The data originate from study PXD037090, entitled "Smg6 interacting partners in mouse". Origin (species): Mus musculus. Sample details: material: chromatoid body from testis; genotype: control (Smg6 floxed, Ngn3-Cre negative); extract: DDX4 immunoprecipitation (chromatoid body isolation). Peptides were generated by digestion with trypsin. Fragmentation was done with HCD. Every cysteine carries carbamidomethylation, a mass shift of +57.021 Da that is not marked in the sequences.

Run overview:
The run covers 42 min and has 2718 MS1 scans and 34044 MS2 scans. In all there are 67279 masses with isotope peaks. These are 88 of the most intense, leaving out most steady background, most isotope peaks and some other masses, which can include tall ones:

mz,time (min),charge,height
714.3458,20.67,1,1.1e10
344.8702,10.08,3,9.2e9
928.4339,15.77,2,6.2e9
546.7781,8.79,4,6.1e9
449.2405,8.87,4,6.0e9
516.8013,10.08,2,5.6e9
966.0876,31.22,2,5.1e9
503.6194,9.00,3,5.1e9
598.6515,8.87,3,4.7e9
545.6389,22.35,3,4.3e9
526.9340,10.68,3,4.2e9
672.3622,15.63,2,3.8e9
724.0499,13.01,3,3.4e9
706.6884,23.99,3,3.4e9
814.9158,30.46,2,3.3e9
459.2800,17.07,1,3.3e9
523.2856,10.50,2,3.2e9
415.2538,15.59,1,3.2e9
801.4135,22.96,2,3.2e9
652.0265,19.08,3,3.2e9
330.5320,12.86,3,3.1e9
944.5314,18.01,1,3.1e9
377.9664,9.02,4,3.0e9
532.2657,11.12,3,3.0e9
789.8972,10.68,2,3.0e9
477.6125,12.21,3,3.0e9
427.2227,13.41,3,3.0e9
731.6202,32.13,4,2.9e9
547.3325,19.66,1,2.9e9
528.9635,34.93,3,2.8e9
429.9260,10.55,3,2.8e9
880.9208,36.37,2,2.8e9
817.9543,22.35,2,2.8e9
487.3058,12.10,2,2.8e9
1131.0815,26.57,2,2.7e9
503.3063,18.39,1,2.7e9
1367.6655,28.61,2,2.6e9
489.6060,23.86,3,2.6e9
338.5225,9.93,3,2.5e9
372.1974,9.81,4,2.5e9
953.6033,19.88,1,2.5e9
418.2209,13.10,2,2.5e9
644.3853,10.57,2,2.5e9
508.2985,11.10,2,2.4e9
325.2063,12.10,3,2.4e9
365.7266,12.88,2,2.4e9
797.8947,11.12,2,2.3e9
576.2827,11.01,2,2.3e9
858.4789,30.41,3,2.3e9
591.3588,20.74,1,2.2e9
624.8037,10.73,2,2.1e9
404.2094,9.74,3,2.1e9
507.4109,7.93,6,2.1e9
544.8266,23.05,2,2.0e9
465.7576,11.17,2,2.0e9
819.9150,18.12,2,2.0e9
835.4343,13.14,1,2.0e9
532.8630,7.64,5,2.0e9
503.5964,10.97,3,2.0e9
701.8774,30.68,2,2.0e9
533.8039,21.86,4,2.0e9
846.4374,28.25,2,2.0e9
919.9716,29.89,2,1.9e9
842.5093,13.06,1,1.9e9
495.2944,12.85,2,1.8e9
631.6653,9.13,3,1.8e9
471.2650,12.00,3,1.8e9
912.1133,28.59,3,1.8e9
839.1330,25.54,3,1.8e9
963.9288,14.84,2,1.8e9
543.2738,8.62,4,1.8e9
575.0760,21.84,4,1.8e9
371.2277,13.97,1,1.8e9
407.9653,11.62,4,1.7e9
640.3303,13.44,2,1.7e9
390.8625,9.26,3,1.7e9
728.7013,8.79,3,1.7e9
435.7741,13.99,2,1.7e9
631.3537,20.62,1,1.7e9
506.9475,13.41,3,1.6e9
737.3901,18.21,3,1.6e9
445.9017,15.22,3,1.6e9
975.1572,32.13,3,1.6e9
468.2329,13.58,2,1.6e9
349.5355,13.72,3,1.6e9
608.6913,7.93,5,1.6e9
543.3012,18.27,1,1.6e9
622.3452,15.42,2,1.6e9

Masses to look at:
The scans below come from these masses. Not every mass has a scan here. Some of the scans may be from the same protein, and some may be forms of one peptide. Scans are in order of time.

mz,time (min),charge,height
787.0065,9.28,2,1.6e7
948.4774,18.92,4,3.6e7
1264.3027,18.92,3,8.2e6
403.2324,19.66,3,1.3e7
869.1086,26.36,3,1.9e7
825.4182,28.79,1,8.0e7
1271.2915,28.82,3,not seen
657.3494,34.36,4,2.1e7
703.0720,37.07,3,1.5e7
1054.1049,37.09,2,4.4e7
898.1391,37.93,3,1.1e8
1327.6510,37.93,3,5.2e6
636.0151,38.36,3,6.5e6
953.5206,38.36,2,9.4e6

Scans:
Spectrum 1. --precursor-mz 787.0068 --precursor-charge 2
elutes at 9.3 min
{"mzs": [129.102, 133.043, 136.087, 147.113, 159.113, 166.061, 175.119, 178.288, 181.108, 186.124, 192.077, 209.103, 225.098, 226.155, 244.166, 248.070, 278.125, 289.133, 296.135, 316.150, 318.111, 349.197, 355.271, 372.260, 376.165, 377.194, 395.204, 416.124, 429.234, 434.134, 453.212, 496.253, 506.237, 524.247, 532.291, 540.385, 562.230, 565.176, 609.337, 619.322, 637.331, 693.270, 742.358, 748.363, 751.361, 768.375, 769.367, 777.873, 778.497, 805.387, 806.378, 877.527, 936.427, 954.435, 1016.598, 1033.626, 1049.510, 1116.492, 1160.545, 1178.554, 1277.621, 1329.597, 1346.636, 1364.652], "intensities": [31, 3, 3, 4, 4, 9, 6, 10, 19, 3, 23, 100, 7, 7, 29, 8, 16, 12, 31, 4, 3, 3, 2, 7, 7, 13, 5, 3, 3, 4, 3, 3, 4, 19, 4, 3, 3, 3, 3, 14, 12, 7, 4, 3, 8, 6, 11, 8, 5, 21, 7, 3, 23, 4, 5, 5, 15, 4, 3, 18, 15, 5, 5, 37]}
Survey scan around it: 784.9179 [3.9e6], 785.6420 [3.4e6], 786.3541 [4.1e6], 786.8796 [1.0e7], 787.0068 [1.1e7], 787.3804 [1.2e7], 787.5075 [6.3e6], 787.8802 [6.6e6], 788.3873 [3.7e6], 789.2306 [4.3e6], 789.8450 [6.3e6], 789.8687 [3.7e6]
Putative peptide: KLIGKPLQPARPVR
P(correct): 0.60
Close rivals: something unlisted, 0.40
From: Predicted gene 11837 (Gm11837, A0A9L6KDP1), if the peptide is right
Explained peaks: 175.119 y1 | 1033.626 y9 | 355.271 b3 | 540.385 b5 | 1016.598 y9-NH3 | 778.497 parent-NH3 2+
Probable co-eluting peptide: AHSVEIMGESCKPK (2+, m/z 786.88): 147.113 y1 | 209.103 b2 | 244.166 y2 | 296.135 b3 | 372.260 y3 | 395.204 b4 | 524.247 b5 | 532.291 y4 | 619.322 y5 | 637.331 b6 | 748.363 y6 | 768.375 b7 | 805.387 y7 | 936.427 y8 | 954.435 b9 | 1049.510 y9 | 1178.554 y10 | 1277.621 y11 | 1329.597 b12 | 1364.652 y12

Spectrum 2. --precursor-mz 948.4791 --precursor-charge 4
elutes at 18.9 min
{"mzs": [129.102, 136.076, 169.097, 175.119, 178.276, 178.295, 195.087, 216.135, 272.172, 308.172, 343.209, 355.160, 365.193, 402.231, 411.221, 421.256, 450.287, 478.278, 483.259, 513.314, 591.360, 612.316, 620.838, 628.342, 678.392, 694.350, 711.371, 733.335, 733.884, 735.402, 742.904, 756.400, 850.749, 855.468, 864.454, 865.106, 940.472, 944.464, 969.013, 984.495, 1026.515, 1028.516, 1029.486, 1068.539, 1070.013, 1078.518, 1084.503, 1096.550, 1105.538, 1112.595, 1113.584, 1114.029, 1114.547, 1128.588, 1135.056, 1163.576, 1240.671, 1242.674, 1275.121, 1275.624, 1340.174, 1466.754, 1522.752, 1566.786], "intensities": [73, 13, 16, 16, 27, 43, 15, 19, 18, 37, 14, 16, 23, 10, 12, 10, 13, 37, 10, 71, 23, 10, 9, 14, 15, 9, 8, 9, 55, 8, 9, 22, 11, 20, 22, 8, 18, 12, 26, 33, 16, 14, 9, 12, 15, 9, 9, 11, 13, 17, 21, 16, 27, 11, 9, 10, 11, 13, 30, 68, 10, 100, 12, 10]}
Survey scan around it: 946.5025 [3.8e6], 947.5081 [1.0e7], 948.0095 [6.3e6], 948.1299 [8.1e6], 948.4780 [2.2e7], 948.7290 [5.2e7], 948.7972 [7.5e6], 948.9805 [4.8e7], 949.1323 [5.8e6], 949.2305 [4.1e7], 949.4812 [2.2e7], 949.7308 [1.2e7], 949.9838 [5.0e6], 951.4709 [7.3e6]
Putative peptide: LGHGLLSGEYSKPALESGDGEQVPEQKEVQDGIAPR
P(correct): 0.99
Close rivals: none in contention
From: Ubiquitin carboxyl-terminal hydrolase 5 (Usp5, P56399)
Explained peaks: 175.119 y1 | 272.172 y2 | 343.209 y3 | 513.314 y5 | 628.342 y6 | 756.400 y7 | 855.468 y8 | 984.495 y9 | 1112.595 y10 | 1240.671 y11 | 620.838 y11 2+ | 1466.754 y13 | 733.884 y13 2+ | 940.472 y17 2+ | 1026.515 y19 2+ | 1070.013 y20 2+ | 1275.121 y24 2+ | 308.172 b3 | 365.193 b4 | 478.278 b5 | 591.360 b6 | 678.392 b7 | 735.402 b8 | 864.454 b9 | 1114.547 b11 | 612.316 y11-NH3 2+ | 1096.550 b11-H2O | 169.097 int(PA) | 195.087 int(GH) | 216.135 int(SK) | 355.160 int(PEQ) | 411.221 int(PALE) | 421.256 int(HGLL) | 483.259 int(PEQK) | 711.371 int(PEQKEV) | 136.076 imm Y | 1275.624 y24 2+ M+1

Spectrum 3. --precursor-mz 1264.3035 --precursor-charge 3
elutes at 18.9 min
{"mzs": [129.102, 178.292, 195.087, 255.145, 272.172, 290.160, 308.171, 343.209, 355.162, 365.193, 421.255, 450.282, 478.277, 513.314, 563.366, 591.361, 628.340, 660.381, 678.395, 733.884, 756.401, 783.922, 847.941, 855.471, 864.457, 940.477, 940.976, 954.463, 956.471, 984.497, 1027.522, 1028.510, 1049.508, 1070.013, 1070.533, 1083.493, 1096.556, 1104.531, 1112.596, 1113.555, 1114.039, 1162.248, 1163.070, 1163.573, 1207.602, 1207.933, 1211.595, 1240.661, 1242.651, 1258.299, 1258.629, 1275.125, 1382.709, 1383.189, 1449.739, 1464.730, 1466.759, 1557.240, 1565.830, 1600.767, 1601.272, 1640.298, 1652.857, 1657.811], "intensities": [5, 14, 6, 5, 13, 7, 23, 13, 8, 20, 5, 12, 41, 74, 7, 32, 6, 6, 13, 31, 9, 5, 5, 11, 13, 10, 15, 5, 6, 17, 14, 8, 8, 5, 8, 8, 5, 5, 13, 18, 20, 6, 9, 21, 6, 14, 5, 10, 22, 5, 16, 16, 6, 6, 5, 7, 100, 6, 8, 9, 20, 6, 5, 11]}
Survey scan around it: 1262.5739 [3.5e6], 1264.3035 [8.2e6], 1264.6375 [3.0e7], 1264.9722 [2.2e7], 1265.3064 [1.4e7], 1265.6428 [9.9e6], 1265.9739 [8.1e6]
Same neutral mass as scan 2, at another charge and at about the same time. The peaks in common include scan 2's y8, y10, y11, y13, y13 2+, y17 2+, y20 2+ and y24 2+.
Putative peptide: LGHGLLSGEYSKPALESGDGEQVPEQKEVQDGIAPR
P(correct): 0.99
Close rivals: none in contention
From: Ubiquitin carboxyl-terminal hydrolase 5 (Usp5, P56399)
Explained peaks: 272.172 y2 | 343.209 y3 | 513.314 y5 | 628.340 y6 | 756.401 y7 | 855.471 y8 | 1112.596 y10 | 1240.661 y11 | 1466.759 y13 | 733.884 y13 2+ | 1565.830 y14 | 940.477 y17 2+ | 1070.013 y20 2+ | 1275.125 y24 2+ | 1557.240 y29 2+ | 1600.767 y30 2+ | 1207.602 y34 3+ | 308.171 b3 | 365.193 b4 | 478.277 b5 | 591.361 b6 | 678.395 b7 | 864.457 b9 | 1027.522 b10 | 1242.651 b12 | 1652.857 b16 | 956.471 b19 2+ | 1049.508 b21 2+ | 1163.070 b23 2+ | 1211.595 b24 2+ | 255.145 y2-NH3 | 1449.739 y13-NH3 | 290.160 b3-H2O | 660.381 b7-H2O | 1104.531 b22-H2O 2+ | 450.282 a5 | 563.366 a6 | 1258.299 parent-H2O 3+ | 1258.629 parent-NH3 3+ | 195.087 int(GH) | 355.162 int(PEQ) | 421.255 int(HGLL) | 940.976 y17 2+ M+1 | 1163.573 b23 2+ M+1 | 1207.933 y34 3+ M+1 | 1601.272 y30 2+ M+1

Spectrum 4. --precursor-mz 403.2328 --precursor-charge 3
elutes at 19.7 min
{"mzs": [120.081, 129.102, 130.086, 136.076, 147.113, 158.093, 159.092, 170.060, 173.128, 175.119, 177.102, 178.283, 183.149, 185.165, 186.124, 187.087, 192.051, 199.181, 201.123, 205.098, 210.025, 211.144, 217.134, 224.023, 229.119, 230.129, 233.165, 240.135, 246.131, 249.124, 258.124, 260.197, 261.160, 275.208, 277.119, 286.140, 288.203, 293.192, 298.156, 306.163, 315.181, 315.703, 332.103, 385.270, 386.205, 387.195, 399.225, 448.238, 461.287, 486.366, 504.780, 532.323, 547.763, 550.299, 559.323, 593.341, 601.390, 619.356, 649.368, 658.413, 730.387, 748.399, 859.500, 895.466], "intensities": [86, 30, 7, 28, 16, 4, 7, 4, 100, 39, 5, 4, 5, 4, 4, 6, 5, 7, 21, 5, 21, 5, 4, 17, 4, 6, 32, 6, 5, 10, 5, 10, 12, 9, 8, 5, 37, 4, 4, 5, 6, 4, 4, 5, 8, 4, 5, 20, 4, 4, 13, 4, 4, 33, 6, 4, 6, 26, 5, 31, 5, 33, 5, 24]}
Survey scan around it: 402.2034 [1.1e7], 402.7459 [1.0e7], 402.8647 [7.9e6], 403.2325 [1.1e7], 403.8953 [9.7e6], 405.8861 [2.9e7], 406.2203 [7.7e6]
Putative peptide: YGKPLVFDLR
P(correct): 0.99
Close rivals: none in contention
From: IQ motif and ankyrin repeat domain-containing protein 1 (Iqank1, Q3TYL0)
Explained peaks: 175.119 y1 | 288.203 y2 | 550.299 y4 | 649.368 y5 | 859.500 y7 | 559.323 b5 | 158.093 y1-NH3 | 386.205 y3-NH3 | 120.081 imm F | 136.076 imm Y

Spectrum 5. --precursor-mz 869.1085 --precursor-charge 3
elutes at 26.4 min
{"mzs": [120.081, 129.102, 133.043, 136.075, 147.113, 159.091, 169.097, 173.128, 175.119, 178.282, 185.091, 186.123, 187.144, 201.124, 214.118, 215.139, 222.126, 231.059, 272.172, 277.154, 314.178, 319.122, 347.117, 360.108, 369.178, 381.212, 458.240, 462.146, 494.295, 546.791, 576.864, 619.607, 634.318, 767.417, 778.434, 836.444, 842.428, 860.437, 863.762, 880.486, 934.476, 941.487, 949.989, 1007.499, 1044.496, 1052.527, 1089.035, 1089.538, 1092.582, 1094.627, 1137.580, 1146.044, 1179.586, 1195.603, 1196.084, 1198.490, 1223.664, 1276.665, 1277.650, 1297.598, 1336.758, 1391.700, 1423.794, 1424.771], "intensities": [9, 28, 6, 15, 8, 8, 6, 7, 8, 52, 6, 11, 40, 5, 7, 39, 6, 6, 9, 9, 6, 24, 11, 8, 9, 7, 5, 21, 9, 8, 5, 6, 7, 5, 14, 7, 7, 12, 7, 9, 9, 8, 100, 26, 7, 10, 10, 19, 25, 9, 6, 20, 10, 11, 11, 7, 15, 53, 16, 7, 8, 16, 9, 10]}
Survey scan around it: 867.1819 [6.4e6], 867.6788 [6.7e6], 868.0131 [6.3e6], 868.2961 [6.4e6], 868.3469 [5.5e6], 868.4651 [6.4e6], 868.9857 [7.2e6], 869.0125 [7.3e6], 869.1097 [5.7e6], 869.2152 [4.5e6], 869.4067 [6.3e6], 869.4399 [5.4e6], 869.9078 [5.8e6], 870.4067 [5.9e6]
Putative peptide: TLVNYDPMDEIQIAEINSQVRR as its M+1 isotope
P(correct): 0.90
Close rivals: none in contention
From: Kinesin-like protein KIF9 (Kif9, Q9WV04)
Explained peaks: 175.119 y1 | 778.434 y13 2+ | 949.989 y16 2+ | 1007.499 y17 2+ | 1089.035 y18 2+ | 1146.044 y19 2+ | 1195.603 y20 2+ | 215.139 b2 | 941.487 y16-NH3 2+ | 187.144 a2 | 136.075 imm Y | 1089.538 y18 2+ M+1

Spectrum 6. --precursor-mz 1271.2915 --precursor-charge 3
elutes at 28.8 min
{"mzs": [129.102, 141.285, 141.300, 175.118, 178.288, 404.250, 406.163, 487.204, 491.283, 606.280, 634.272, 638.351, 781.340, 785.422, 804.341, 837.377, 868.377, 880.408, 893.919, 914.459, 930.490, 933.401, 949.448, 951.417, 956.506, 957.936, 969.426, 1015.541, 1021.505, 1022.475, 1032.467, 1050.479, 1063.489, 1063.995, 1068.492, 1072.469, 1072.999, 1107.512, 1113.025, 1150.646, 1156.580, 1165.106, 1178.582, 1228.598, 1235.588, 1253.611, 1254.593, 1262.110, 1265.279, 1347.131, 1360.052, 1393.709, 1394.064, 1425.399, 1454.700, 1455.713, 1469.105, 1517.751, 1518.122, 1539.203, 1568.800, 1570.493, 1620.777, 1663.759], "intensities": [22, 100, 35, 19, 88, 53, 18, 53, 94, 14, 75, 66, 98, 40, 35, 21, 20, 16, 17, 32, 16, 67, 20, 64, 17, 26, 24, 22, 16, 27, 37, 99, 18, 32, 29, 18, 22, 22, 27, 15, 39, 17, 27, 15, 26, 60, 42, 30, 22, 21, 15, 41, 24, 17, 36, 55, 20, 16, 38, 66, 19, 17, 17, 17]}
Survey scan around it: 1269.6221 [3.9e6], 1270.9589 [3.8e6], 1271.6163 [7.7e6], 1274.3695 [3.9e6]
Putative peptide: IVCLGEDDQ[Deamidated]DRFSHLQQTVLPEGLDSITFYNAK as its M+2 isotope
P(correct): 0.35
Close rivals: TILVDNNTWNNTHISRVGQAMASTEEKAYEIM[Oxidation]R as its M+3 isotope, 0.10; IVCLGEDDQDRFSHLQQTVLPEGLDSITFYNAK as its M+3 isotope, 0.05; something unlisted, 0.50
From: Kinesin-like protein KIF9 (Kif9, Q9WV04), if the peptide is right
Explained peaks, assuming the first: 1228.598 y11 | 1454.700 y13 | 837.377 b14 2+ | 893.919 b15 2+ | 957.936 b16 2+ | 1072.469 b18 2+ | 1178.582 b20 2+ | 129.102 y1-H2O | 1063.489 b18-H2O 2+ | 1063.995 b18-NH3 2+ | 1113.025 b19-H2O 2+ | 1455.713 y13 M+1

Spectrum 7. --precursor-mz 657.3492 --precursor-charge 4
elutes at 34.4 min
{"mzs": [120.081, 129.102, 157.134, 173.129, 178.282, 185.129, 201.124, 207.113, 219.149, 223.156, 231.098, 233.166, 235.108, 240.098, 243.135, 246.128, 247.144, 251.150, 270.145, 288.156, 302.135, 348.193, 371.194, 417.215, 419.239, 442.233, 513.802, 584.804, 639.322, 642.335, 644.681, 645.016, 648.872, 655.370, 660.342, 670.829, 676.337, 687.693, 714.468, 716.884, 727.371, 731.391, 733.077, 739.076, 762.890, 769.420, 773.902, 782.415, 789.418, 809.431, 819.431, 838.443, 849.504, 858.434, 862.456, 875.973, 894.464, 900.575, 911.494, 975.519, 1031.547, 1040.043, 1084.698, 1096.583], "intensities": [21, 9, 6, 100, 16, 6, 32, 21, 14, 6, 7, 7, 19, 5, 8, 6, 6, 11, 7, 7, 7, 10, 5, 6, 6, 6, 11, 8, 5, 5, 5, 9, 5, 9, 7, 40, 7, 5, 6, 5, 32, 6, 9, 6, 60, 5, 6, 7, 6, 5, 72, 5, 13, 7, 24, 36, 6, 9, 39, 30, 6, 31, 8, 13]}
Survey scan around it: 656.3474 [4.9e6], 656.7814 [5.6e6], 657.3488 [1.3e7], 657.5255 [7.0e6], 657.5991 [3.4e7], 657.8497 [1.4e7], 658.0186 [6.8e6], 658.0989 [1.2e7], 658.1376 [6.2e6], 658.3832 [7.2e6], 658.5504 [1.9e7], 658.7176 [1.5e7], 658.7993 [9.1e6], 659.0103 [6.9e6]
Putative peptide: SLSFLEQAIIALGDQNRDHVPFR
P(correct): 0.99
Close rivals: none in contention
From: Kinesin-like protein KIF9 (Kif9, Q9WV04)
Explained peaks: 419.239 y3 | 655.370 y5 | 584.804 y9 2+ | 670.829 y11 2+ | 727.371 y12 2+ | 762.890 y13 2+ | 819.431 y14 2+ | 875.973 y15 2+ | 911.494 y16 2+ | 975.519 y17 2+ | 1040.043 y18 2+ | 1096.583 y19 2+ | 731.391 y19 3+ | 809.431 y21 3+ | 201.124 b2 | 288.156 b3 | 270.145 b3-H2O | 417.215 b4-H2O | 858.434 b8-H2O | 173.129 a2 | 157.134 int(AI-CO) | 185.129 int(AI) | 207.113 int(SF-CO) | 235.108 int(SF) | 243.135 int(LE) | 348.193 int(LSF) | 371.194 int(LEQ) | 442.233 int(LEQA) | 120.081 imm F

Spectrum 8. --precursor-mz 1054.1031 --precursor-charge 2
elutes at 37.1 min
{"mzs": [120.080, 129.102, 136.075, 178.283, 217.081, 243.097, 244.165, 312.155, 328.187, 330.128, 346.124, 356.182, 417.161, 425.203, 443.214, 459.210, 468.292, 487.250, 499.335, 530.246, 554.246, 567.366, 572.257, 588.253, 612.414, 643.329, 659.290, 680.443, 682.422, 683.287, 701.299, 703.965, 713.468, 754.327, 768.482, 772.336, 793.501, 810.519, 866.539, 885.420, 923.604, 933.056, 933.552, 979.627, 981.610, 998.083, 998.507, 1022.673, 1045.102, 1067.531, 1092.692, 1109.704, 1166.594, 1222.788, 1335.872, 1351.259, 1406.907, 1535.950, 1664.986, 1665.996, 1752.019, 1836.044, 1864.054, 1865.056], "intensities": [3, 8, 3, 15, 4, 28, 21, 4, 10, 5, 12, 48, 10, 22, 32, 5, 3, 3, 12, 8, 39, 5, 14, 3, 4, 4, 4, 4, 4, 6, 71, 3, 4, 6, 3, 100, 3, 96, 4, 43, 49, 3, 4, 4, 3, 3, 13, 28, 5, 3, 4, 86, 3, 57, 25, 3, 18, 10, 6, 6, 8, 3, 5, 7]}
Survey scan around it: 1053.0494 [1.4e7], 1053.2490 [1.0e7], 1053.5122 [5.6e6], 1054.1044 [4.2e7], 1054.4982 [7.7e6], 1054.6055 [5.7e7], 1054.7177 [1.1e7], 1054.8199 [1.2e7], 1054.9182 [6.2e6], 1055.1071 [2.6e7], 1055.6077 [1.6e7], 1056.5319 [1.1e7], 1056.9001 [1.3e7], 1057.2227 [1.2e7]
Putative peptide: [Acetyl]-AELSEEALLSVLPTIRVPK
P(correct): 0.99
Close rivals: none in contention
From: Ubiquitin carboxyl-terminal hydrolase 5 (Usp5, P56399)
Explained peaks: 244.165 y2 | 499.335 y4 | 612.414 y5 | 713.468 y6 | 810.519 y7 | 923.604 y8 | 1022.673 y9 | 1109.704 y10 | 1222.788 y11 | 1335.872 y12 | 1406.907 y13 | 703.965 y13 2+ | 1535.950 y14 | 768.482 y14 2+ | 1664.986 y15 | 1752.019 y16 | 933.056 y17 2+ | 243.097 b2 | 356.182 b3 | 443.214 b4 | 572.257 b5 | 701.299 b6 | 772.336 b7 | 885.420 b8 | 998.507 b9 | 1864.054 b17 | 129.102 y1-H2O | 793.501 y7-NH3 | 425.203 b4-H2O | 554.246 b5-H2O | 683.287 b6-H2O | 754.327 b7-H2O | 1067.531 b10-H2O | 1166.594 b11-H2O | 328.187 a3 | 1836.044 a17 | 1045.102 parent-H2O 2+ | 217.081 int(SE) | 330.128 int(EEA) | 346.124 int(SEE) | 417.161 int(SEEA) | 459.210 int(ELSE) | 468.292 int(PTIR) | 933.552 y17 2+ M+1 | 1665.996 y15 M+1 | 1865.056 b17 M+1

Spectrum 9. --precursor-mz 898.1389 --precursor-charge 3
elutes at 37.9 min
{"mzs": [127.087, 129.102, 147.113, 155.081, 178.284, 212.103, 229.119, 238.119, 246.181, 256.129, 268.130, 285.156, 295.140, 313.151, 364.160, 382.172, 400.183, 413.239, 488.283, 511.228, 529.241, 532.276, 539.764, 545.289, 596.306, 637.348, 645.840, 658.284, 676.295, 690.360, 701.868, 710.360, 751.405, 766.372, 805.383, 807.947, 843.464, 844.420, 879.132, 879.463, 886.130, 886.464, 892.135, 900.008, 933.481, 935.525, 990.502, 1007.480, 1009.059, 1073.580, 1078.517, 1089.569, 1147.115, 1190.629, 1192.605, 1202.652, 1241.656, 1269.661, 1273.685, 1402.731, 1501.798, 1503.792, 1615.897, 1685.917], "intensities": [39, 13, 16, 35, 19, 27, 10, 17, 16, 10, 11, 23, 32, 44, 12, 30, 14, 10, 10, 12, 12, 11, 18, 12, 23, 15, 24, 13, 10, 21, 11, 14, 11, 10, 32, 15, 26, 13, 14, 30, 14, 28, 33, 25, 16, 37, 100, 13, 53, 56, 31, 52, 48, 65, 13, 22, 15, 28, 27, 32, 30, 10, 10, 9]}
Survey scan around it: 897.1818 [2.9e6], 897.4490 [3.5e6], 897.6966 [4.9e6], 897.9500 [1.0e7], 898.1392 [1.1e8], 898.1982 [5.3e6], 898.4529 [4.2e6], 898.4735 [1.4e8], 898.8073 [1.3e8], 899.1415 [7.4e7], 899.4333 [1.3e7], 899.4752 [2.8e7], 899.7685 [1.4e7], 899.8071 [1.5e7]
Putative peptide: GPGTSFEFALAIVEALVGKDMANQVK
P(correct): 0.99
Close rivals: none in contention
From: Parkinson disease protein 7 homolog (Park7, Q99LX0)
Explained peaks: 147.113 y1 | 246.181 y2 | 488.283 y4 | 690.360 y6 | 805.383 y7 | 933.481 y8 | 990.502 y9 | 1089.569 y10 | 545.289 y10 2+ | 1202.652 y11 | 1273.685 y12 | 637.348 y12 2+ | 1402.731 y13 | 701.868 y13 2+ | 1501.798 y14 | 751.405 y14 2+ | 807.947 y15 2+ | 1685.917 y16 | 843.464 y16 2+ | 900.008 y17 2+ | 935.525 y18 2+ | 1009.059 y19 2+ | 1073.580 y20 2+ | 1147.115 y21 2+ | 1190.629 y22 2+ | 1269.661 y24 2+ | 879.132 y25 3+ | 155.081 b2 | 212.103 b3 | 313.151 b4 | 400.183 b5 | 676.295 b7 | 1007.480 b10 | 1078.517 b11 | 129.102 y1-H2O | 295.140 b4-H2O | 382.172 b5-H2O | 529.241 b6-H2O | 658.284 b7-H2O | 127.087 a2 | 285.156 a4 | 892.135 parent-H2O 3+ | 229.119 int(VE) | 238.119 int(PGT-H2O) | 256.129 int(PGT) | 413.239 int(AIVE) | 879.463 y25 3+ M+1

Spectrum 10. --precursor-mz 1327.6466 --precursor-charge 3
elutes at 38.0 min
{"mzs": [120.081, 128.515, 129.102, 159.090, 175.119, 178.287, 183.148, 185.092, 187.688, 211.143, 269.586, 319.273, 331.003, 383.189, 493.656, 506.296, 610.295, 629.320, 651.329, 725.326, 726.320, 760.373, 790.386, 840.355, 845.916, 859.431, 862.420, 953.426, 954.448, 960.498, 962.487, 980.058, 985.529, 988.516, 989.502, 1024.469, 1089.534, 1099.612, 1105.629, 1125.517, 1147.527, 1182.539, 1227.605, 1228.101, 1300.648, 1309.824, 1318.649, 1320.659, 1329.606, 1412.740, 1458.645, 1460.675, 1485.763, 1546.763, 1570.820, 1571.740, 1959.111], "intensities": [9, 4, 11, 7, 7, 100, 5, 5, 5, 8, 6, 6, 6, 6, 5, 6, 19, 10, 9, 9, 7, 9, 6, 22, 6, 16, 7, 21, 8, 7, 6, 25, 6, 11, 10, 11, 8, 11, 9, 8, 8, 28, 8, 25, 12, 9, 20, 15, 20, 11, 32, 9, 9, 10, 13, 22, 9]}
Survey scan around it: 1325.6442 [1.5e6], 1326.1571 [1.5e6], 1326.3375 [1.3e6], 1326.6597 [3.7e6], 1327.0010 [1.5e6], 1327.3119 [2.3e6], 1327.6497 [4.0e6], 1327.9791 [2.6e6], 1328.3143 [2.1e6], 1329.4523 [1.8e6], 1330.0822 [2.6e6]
Putative peptide: GGGKTEVMVTEGVTTVAYTLDEGLIEFGTAIDDGNYTR as its M+1 isotope
P(correct): 0.90
Close rivals: none in contention
From: Intraflagellar transport protein 172 homolog (Ift172, Q6VH22)
Explained peaks: 175.119 y1 | 610.295 y5 | 725.326 y6 | 840.355 y7 | 953.426 y8 | 1024.469 y9 | 1125.517 y10 | 1182.539 y11 | 1329.606 y12 | 1458.645 y13 | 1571.740 y14 | 629.320 b7 | 760.373 b8 | 859.431 b9 | 960.498 b10 | 1089.534 b11 | 1546.763 b16 | 1570.820 b31 2+ | 862.420 y16-H2O 2+ | 1227.605 b13-H2O | 989.502 b20-NH3 2+ | 120.081 imm F

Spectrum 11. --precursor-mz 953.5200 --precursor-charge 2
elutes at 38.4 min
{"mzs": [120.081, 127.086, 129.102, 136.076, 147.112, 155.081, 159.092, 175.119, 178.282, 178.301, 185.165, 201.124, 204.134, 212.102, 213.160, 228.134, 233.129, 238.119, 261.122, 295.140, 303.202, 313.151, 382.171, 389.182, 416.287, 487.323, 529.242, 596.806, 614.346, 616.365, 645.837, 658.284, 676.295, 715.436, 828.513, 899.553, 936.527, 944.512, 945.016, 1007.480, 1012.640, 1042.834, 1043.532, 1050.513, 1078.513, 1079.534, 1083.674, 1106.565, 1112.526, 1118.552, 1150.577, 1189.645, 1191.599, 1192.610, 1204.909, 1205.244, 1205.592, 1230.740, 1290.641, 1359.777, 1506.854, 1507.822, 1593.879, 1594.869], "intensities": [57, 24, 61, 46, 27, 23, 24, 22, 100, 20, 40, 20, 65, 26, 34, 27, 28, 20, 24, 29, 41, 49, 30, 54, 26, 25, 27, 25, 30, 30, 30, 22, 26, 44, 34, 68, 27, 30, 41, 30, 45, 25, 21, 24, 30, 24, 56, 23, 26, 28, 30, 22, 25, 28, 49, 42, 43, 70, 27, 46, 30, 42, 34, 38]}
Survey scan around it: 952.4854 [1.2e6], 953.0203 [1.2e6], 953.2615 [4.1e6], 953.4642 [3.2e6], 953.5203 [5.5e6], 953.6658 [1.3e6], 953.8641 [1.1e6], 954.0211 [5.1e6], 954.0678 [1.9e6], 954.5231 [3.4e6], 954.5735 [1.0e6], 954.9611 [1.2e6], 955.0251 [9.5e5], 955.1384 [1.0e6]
Compared with scan 9, this peptide measures about 786.37 Da lighter. Shared peaks include scan 9's b2, b3, b4, b7, b10, b11 and y1. Shifted by that mass: scan 9's y9 to 204.134 (y2 here), y10 to 303.202 (y3 here), y11 to 416.287 (y4 here), y12 to 487.323 (y5 here), y13 to 616.365 (y6 here).
Putative peptide: GPGTSFEFALAIVEALVGK
P(correct): 0.99
Close rivals: none in contention
From: Parkinson disease protein 7 homolog (Park7, Q99LX0)
Explained peaks: 147.112 y1 | 204.134 y2 | 303.202 y3 | 416.287 y4 | 487.323 y5 | 616.365 y6 | 715.436 y7 | 828.513 y8 | 899.553 y9 | 1012.640 y10 | 1083.674 y11 | 1230.740 y12 | 1359.777 y13 | 1506.854 y14 | 1593.879 y15 | 155.081 b2 | 212.102 b3 | 313.151 b4 | 676.295 b7 | 1007.480 b10 | 1078.513 b11 | 1191.599 b12 | 129.102 y1-H2O | 295.140 b4-H2O | 382.171 b5-H2O | 529.242 b6-H2O | 658.284 b7-H2O | 127.086 a2 | 944.512 parent-H2O 2+ | 945.016 parent-NH3 2+ | 185.165 int(IV-CO) | 213.160 int(IV) | 120.081 imm F | 1192.610 b12 M+1 | 1594.869 y15 M+1

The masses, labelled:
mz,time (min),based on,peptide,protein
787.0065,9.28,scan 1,KLIGKPLQPARPVR (uncertain),"Predicted gene 11837 (A0A9L6KDP1), if the peptide is right"
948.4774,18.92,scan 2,LGHGLLSGEYSKPALESGDGEQVPEQKEVQDGIAPR,Usp5
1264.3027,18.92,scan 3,LGHGLLSGEYSKPALESGDGEQVPEQKEVQDGIAPR,Usp5
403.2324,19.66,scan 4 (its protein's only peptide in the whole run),YGKPLVFDLR,Iqank1 (rests on one peptide)
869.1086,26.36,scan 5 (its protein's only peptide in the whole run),TLVNYDPMDEIQIAEINSQVRR as its M+1 isotope,Kif9 (rests on one peptide)
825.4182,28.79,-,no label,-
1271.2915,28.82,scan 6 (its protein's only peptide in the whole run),IVCLGEDDQ[Deamidated]DRFSHLQQTVLPEGLDSITFYNAK as its M+2 isotope (only a guess),"Kif9, if the peptide is right (rests on one peptide)"
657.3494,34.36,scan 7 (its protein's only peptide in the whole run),SLSFLEQAIIALGDQNRDHVPFR,Kif9 (rests on one peptide)
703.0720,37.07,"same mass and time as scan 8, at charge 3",[Acetyl]-AELSEEALLSVLPTIRVPK,Usp5
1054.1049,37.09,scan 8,[Acetyl]-AELSEEALLSVLPTIRVPK,Usp5
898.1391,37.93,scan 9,GPGTSFEFALAIVEALVGKDMANQVK,Park7
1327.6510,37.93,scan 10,GGGKTEVMVTEGVTTVAYTLDEGLIEFGTAIDDGNYTR as its M+1 isotope,Ift172
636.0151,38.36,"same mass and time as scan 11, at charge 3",GPGTSFEFALAIVEALVGK,Park7
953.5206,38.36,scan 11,GPGTSFEFALAIVEALVGK,Park7

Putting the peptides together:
- Scans 2, 3 and 8: 2 peptides of Ubiquitin carboxyl-terminal hydrolase 5 (Usp5, P56399). These scans cover residues 2-20 and 380-415 of its 858 residues.
- Scans 5 and 7: 2 peptides of Kinesin-like protein KIF9 (Kif9, Q9WV04). These scans cover residues 271-293 and 380-401 of its 790 residues. Scan 6 may belong here too.
- Scans 9 and 11: 2 peptides of Parkinson disease protein 7 homolog (Park7, Q99LX0). These scans cover residues 157-182 of its 189 residues.